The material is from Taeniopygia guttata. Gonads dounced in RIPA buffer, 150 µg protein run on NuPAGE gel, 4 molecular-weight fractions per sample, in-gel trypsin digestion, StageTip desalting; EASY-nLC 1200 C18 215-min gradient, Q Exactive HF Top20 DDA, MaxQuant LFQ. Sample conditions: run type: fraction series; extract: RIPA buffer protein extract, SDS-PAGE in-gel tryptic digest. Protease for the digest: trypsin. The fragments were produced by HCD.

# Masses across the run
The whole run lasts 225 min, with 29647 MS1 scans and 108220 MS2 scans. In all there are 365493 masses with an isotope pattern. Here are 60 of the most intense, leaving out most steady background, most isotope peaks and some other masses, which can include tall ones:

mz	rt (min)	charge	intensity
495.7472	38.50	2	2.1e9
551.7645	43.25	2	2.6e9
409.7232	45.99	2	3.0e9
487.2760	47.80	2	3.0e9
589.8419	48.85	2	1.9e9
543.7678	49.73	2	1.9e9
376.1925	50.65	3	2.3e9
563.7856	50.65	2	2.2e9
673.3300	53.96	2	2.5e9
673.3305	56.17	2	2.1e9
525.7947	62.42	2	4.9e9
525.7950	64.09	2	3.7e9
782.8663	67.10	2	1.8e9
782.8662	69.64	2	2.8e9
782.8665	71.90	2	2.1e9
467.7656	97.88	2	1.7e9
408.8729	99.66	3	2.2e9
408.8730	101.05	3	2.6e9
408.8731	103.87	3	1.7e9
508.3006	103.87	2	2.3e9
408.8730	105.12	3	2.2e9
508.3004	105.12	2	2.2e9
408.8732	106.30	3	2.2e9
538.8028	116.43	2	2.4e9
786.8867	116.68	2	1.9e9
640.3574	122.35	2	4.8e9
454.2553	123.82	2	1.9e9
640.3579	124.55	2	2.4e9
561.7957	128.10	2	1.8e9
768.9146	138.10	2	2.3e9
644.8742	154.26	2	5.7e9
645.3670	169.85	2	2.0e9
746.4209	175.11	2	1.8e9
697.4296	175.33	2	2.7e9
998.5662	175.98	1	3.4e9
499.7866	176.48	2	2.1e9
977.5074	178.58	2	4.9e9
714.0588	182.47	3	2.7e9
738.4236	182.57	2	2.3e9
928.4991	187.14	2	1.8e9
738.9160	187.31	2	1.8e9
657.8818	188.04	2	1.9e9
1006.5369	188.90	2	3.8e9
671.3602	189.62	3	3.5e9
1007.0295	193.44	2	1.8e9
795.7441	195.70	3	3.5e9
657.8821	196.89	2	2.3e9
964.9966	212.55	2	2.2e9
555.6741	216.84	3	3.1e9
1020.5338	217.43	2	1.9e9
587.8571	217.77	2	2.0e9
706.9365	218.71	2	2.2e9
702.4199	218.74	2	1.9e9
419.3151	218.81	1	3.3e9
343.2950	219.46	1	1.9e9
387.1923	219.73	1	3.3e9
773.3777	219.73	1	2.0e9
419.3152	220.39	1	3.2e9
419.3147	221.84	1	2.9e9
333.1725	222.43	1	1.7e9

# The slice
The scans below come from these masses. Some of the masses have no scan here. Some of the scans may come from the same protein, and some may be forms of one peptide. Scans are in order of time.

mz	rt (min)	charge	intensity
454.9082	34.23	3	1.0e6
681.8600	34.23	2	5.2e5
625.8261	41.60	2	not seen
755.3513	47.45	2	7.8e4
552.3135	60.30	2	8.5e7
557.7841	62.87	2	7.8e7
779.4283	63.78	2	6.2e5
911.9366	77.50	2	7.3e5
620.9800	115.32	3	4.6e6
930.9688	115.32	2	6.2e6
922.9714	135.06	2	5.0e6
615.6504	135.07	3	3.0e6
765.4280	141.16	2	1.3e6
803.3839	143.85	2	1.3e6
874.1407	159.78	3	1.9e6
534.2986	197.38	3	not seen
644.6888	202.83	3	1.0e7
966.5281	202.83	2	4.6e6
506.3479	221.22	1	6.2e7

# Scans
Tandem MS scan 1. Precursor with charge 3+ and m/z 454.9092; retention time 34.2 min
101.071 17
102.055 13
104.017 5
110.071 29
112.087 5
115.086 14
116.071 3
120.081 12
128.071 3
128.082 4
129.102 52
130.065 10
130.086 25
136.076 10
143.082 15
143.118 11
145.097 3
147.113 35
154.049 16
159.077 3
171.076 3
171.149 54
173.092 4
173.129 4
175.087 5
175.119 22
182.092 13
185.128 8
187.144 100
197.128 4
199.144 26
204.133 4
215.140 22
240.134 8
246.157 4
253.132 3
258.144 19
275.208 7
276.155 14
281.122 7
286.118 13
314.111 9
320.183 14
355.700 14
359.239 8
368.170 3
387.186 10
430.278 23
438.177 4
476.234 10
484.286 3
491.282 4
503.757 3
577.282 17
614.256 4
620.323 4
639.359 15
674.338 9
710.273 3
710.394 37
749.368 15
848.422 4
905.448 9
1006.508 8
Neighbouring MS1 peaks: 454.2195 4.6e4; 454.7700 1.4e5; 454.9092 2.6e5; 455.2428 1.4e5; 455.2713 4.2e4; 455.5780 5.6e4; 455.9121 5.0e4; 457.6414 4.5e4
Matched peaks:
- y1, 147.113
- y2, 275.208
- y4, 491.282
- y5, 620.323
- y6, 749.368
- y8, 905.448
- y9, 1006.508
- y9^2+, 503.757
- b2, 215.140
- y1-H2O, 129.102
- y1-NH3, 130.086
- b2-H2O, 197.128
- a2, 187.144
- int TGV-H2O, 240.134
- int TGV, 258.144
- int TGVE, 387.186
- imm E, 102.055
Putative peptide: TLAATGVEESEKK, confident, 99%

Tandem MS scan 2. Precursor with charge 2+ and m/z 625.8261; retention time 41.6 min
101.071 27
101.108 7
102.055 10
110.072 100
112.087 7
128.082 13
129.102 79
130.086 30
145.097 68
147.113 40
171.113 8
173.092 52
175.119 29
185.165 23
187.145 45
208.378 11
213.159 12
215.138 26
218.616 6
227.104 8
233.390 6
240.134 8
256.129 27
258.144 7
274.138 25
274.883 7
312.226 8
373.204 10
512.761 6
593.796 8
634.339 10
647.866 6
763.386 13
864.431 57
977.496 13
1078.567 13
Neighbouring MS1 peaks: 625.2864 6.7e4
Matched peaks:
- y1, 147.113
- y6, 634.339
- y7, 763.386
- y8, 864.431
- y9, 977.496
- y10, 1078.567
- b2, 173.092
- b3, 274.138
- y1-H2O, 129.102
- y1-NH3, 130.086
- y2-H2O, 258.144
- b3-H2O, 256.129
- a2, 145.097
- int TL-CO, 187.145
- int TL, 215.138
- imm K, 101.108
- imm E, 102.055
Putative peptide: TATLTESATVEK, confident, 99%

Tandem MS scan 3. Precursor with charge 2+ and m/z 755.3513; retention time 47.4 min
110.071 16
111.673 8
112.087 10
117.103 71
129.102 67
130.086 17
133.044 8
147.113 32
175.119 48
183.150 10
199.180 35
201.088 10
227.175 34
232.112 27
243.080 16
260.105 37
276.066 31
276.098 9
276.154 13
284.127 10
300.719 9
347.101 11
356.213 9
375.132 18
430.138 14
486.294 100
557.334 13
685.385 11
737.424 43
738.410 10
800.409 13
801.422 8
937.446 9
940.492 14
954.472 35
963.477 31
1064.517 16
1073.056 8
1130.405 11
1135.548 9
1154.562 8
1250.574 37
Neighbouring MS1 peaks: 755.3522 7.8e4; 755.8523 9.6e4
Matched peaks:
- y1, 147.113
- y2, 276.154
- y4, 486.294
- y5, 557.334
- y6, 685.385
- y7, 800.409
- y8, 963.477
- y9, 1064.517
- y10, 1135.548
- y11, 1250.574
- b2, 260.105
- b3, 375.132
- y1-H2O, 129.102
- y1-NH3, 130.086
- a2, 232.112
- int C[+57.0215]DA, 347.101
- imm C(cam), 133.044
Putative peptide: VC[+57.0215]DATYDQAPIEK, confident, 99%

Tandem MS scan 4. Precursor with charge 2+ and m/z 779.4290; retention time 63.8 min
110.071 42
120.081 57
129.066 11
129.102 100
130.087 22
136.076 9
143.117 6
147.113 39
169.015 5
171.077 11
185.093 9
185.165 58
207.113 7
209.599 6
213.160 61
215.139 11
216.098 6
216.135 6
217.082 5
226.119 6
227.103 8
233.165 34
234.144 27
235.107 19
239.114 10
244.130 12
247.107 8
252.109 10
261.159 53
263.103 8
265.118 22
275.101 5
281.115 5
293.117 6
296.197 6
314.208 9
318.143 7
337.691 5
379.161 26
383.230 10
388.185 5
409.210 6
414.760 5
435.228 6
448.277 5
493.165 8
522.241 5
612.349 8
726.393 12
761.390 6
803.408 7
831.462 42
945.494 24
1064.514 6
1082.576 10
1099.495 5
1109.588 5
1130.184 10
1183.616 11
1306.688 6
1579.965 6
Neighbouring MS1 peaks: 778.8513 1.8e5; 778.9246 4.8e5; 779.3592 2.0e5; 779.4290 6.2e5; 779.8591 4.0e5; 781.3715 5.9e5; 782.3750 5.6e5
Matched peaks:
- y1, 147.113
- y2, 234.144
- y4, 448.277
- y8, 831.462
- y9, 945.494
- y10, 1082.576
- y11, 1183.616
- b2, 261.159
- b5, 612.349
- b6, 726.393
- b10, 1109.588
- y1-H2O, 129.102
- y1-NH3, 130.087
- y2-H2O, 216.135
- b12-NH3, 1306.688
- a2, 233.165
- int IT, 215.139
- int TN, 216.098
- int TH, 239.114
- int HN, 252.109
- int TNAT, 388.185
- imm H, 110.071
- imm F, 120.081
Putative peptide: FLITHNPTNATLSK picked at isotope +1, confident, 99%

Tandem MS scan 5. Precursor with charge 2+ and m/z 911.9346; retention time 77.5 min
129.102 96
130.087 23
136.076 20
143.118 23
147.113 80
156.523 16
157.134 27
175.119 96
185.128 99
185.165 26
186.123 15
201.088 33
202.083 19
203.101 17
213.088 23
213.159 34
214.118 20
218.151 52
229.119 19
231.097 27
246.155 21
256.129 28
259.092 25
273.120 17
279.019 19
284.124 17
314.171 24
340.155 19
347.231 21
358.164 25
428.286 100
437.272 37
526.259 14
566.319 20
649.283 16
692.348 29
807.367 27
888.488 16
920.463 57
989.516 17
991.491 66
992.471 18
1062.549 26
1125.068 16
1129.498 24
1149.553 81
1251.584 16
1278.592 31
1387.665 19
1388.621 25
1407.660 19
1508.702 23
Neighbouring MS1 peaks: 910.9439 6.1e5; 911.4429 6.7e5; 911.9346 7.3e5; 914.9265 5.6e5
Matched peaks:
- y1, 147.113
- y3, 347.231
- y6, 692.348
- y7, 807.367
- y8, 920.463
- y9, 991.491
- y10, 1062.549
- y11, 1149.553
- y12, 1278.592
- y13, 1407.660
- y14, 1508.702
- b2, 185.128
- b3, 314.171
- y1-H2O, 129.102
- y1-NH3, 130.087
- b5-H2O, 526.259
- a2, 157.134
Putative peptide: LAETEESAALDSEESIK picked at isotope +1, confident, 99%

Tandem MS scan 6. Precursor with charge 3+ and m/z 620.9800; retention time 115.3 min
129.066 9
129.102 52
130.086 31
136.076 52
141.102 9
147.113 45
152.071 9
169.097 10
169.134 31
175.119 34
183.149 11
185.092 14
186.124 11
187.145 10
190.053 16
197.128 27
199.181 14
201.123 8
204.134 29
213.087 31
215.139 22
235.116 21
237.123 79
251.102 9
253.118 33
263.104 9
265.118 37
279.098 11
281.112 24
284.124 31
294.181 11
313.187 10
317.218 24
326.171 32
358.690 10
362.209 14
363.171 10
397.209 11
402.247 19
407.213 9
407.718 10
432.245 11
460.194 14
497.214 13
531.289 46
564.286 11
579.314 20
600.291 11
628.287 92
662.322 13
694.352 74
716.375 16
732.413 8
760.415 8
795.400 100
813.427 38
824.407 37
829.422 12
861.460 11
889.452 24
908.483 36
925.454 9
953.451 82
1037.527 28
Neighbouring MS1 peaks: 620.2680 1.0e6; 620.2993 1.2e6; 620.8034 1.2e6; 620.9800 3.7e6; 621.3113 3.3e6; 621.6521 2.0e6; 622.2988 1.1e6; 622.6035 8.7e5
Matched peaks:
- y1, 175.119
- y3, 402.247
- y4, 531.289
- y5, 694.352
- y6, 795.400
- y7, 908.483
- y8, 1037.527
- b1, 190.053
- b3, 460.194
- b5, 628.287
- b6^2+, 363.171
- b7, 824.407
- b8, 953.451
- b5-CH4SO, 564.286
- b7-CH4SO, 760.415
- b8-CH4SO, 889.452
- a5, 600.291
- a8, 925.454
- int PVE, 326.171
- int APVE, 397.209
- imm Y, 136.076
Putative peptide: [+42.0106]-M[+15.9949]NRPAPVEITYENLR, confident, 99%

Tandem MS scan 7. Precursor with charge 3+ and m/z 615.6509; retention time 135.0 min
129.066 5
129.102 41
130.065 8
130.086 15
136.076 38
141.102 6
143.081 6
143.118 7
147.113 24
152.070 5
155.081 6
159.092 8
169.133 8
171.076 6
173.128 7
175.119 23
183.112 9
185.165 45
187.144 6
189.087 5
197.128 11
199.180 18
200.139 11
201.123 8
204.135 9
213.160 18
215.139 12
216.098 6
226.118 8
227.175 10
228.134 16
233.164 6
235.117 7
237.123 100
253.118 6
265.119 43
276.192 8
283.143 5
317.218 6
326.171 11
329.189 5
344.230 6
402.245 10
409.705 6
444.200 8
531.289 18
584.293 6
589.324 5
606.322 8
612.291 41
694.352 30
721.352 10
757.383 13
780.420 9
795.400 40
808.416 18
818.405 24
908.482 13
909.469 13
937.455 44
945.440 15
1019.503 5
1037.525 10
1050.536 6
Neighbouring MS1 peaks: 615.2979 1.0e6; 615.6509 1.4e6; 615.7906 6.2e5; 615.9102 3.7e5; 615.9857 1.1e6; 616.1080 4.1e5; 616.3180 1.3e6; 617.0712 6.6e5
Against scan 6, this peptide measures about 15.99 Da lighter. Recurring here: that scan's y1, y3, y4, y5, y6, y7 and y8. Moved by the same mass: scan 6's b3 to 444.200, b5 to 612.291, b7 to 808.416, b8 to 937.455.
Matched peaks:
- y1, 175.119
- y3, 402.245
- y4, 531.289
- y5, 694.352
- y6, 795.400
- y7, 908.482
- y8, 1037.525
- b3, 444.200
- b5, 612.291
- b7, 808.416
- b8, 937.455
- b9, 1050.536
- a5, 584.293
- a7, 780.420
- int PVE, 326.171
- imm Y, 136.076
Putative peptide: [+42.0106]-MNRPAPVEITYENLR, confident, 99%

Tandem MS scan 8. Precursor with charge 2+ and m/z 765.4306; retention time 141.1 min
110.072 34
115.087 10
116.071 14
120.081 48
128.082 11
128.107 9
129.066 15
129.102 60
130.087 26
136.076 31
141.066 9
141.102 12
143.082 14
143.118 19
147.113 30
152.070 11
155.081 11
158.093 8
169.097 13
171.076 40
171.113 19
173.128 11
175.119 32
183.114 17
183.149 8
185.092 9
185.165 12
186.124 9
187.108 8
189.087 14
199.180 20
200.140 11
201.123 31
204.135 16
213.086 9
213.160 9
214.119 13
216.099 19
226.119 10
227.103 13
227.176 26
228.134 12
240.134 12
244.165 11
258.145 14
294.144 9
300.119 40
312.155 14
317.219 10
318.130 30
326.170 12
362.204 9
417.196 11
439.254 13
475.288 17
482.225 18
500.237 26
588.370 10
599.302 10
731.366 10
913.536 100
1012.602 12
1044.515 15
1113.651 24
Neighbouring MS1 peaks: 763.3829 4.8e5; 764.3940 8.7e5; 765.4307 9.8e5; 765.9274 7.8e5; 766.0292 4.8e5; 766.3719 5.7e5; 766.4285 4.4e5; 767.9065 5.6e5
Matched peaks:
- y1, 147.113
- y3, 362.204
- y4, 475.288
- y5, 588.370
- y8, 913.536
- y9, 1012.602
- y10, 1113.651
- b2, 189.087
- b3, 318.130
- b4, 417.196
- y1-H2O, 129.102
- y1-NH3, 130.087
- b2-H2O, 171.076
- b3-H2O, 300.119
- b5-H2O, 500.237
- b6-H2O, 599.302
- int VPE, 326.170
- int PEVL, 439.254
Putative peptide: STEVTVPEVLLQSK, fairly confident, 90%

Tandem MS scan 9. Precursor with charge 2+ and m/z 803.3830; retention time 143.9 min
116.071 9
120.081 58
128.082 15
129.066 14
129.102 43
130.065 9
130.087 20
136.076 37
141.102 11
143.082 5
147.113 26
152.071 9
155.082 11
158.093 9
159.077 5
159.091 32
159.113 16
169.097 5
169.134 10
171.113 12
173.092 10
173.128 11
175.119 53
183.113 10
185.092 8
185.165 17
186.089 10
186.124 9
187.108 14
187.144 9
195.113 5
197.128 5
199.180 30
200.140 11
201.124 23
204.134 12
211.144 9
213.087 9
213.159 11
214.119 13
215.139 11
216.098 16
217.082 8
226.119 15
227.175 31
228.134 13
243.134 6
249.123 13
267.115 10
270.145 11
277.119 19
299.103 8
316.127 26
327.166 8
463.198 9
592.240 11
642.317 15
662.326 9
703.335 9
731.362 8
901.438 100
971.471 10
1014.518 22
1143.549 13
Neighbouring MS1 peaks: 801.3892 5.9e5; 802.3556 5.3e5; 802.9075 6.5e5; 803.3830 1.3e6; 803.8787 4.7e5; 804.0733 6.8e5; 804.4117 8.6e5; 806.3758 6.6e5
Matched peaks:
- y1, 175.119
- y6, 703.335
- y8, 901.438
- y9, 1014.518
- b2, 277.119
- b3, 463.198
- b4, 592.240
- y1-NH3, 158.093
- a2, 249.123
- imm F, 120.081
- imm W, 159.091
Putative peptide: FEWELPTEEAAQR, confident, 99%

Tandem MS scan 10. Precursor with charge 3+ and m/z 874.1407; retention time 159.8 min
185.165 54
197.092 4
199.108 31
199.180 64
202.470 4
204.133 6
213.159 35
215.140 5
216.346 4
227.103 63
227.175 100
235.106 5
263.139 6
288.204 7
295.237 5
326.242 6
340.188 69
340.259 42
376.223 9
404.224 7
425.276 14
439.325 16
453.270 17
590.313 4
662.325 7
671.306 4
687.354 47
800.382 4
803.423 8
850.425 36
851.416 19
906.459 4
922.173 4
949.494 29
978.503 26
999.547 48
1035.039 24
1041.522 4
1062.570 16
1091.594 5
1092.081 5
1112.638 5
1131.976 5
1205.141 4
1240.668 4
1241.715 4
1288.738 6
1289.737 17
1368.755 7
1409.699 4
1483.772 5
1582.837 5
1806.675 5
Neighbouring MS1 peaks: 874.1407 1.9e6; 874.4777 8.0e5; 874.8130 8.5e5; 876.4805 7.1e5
Matched peaks:
- y2, 288.204
- y6, 803.423
- y8, 999.547
- y9, 1112.638
- y10, 1240.668
- y11, 1368.755
- y12, 1483.772
- y13, 1582.837
- y17^2+, 978.503
- y18^2+, 1035.039
- y19^2+, 1091.594
- b2, 213.159
- a2, 185.165
- int PEL, 340.188
- int PELL, 453.270
Putative peptide: IVPELLGSTQVDQQLPVKEEEIR, confident, 99%

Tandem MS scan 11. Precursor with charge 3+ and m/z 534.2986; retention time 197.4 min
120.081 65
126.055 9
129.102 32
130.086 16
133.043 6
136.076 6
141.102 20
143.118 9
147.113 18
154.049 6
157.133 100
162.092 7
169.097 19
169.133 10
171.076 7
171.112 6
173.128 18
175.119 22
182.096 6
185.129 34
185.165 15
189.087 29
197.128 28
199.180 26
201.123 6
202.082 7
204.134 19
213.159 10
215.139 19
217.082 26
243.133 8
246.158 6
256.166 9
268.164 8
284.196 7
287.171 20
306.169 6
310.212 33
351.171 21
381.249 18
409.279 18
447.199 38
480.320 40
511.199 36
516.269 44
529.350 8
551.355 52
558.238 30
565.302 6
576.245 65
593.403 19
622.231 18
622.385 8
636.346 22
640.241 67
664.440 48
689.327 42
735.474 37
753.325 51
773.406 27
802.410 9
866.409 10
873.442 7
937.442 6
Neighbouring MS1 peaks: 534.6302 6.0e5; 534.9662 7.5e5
Matched peaks:
- y1, 147.113
- y3, 351.171
- y4, 511.199
- y5, 640.241
- y6, 753.325
- y7, 866.409
- y8, 937.442
- b2, 169.097
- b3, 268.164
- b4, 381.249
- b5, 480.320
- b6, 551.355
- b7, 664.440
- b8, 735.474
- y1-H2O, 129.102
- y1-NH3, 130.086
- y3-CH4SO, 287.171
- y4-CH4SO, 447.199
- y5-CH4SO, 576.245
- y5-H2O, 622.231
- y6-CH4SO, 689.327
- y7-CH4SO, 802.410
- a2, 141.102
- int ALA, 256.166
- int LVA, 284.196
- int PVL, 310.212
- int PVLV, 409.279
- int PVLVAL, 593.403
- imm C(cam), 133.043
Putative peptide: APVLVALALIEC[+57.0215]GM[+15.9949]K, confident, 99%

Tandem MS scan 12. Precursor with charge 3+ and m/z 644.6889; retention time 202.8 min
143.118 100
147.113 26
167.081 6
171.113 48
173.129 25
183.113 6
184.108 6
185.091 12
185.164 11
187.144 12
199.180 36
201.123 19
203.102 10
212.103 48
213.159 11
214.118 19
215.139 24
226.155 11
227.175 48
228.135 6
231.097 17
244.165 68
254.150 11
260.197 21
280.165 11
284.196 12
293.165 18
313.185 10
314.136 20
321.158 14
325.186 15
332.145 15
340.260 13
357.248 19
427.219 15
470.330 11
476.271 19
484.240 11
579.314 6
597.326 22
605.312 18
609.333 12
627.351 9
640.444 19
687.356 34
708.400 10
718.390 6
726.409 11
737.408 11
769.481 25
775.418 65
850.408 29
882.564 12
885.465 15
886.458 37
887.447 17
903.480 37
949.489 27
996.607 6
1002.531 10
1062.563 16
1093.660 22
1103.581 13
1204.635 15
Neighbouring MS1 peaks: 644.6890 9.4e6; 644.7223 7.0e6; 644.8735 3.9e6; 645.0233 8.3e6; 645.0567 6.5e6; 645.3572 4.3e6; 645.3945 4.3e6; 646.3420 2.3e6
Matched peaks:
- y1, 147.113
- y2, 260.197
- y4, 476.271
- y5, 605.312
- y6, 718.390
- y7, 775.418
- y8, 903.480
- y9, 1002.531
- y10, 1103.581
- y11, 1204.635
- b2, 171.113
- y8-H2O, 885.465
- y8-NH3, 886.458
- b3-H2O, 254.150
- b5-H2O, 484.240
- b6-H2O, 597.326
- a2, 143.118
- a3, 244.165
- int VT-CO, 173.129
- int VT-H2O, 183.113
- int TT-H2O, 185.091
- int TI-CO, 187.144
- int VT, 201.123
- int TT, 203.102
- int TI, 215.139
- int VQ, 228.135
- int TE, 231.097
- int TET-H2O, 314.136
- int TET, 332.145
Putative peptide: AVTETIITTVQGLESELK, confident, 99%
Probably co-isolated: LLIVYPWTQR (2+), giving b2 227.175, b3 340.260, y5 687.356, y7 949.489, y8 1062.563

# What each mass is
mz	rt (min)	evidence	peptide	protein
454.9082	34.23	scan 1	TLAATGVEESEKK	AKAP12
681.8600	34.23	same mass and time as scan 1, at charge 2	TLAATGVEESEKK	AKAP12
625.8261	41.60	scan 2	TATLTESATVEK	AKAP12
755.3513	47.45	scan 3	VC[+57.0215]DATYDQAPIEK	PTP4A2
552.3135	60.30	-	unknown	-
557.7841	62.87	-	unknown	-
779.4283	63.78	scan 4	FLITHNPTNATLSK picked at isotope +1	PTP4A2
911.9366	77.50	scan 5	LAETEESAALDSEESIK picked at isotope +1	AKAP12
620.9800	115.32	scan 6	[+42.0106]-M[+15.9949]NRPAPVEITYENLR	PTP4A2
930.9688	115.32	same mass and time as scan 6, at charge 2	[+42.0106]-M[+15.9949]NRPAPVEITYENLR	PTP4A2
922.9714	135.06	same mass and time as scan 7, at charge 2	[+42.0106]-MNRPAPVEITYENLR	PTP4A2
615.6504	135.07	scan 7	[+42.0106]-MNRPAPVEITYENLR	PTP4A2
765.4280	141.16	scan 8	STEVTVPEVLLQSK	AKAP12
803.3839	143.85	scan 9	FEWELPTEEAAQR	Extended synaptotagmin 1 (A0A674GAK6)
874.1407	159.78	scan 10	IVPELLGSTQVDQQLPVKEEEIR	AKAP12
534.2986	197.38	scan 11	APVLVALALIEC[+57.0215]GM[+15.9949]K	PTP4A2
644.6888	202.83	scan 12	AVTETIITTVQGLESELK	AKAP12
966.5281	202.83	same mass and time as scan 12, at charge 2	AVTETIITTVQGLESELK	AKAP12
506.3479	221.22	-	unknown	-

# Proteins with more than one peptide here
- Scans 1, 2, 5, 8, 10 and 12: 6 peptides of A-kinase anchoring protein 12 (AKAP12, A0A674GUH2). These scans cover residues 409-421, 1247-1264, 1485-1498, 1835-1851, 1861-1883 and 1897-1908 of its 2033 residues.
- Scans 3, 4, 6, 7 and 11: 4 peptides of Protein tyrosine phosphatase 4A2 (PTP4A2, A0A674HQS0). These scans cover residues 1-29, 45-57 and 108-122 of its 167 residues.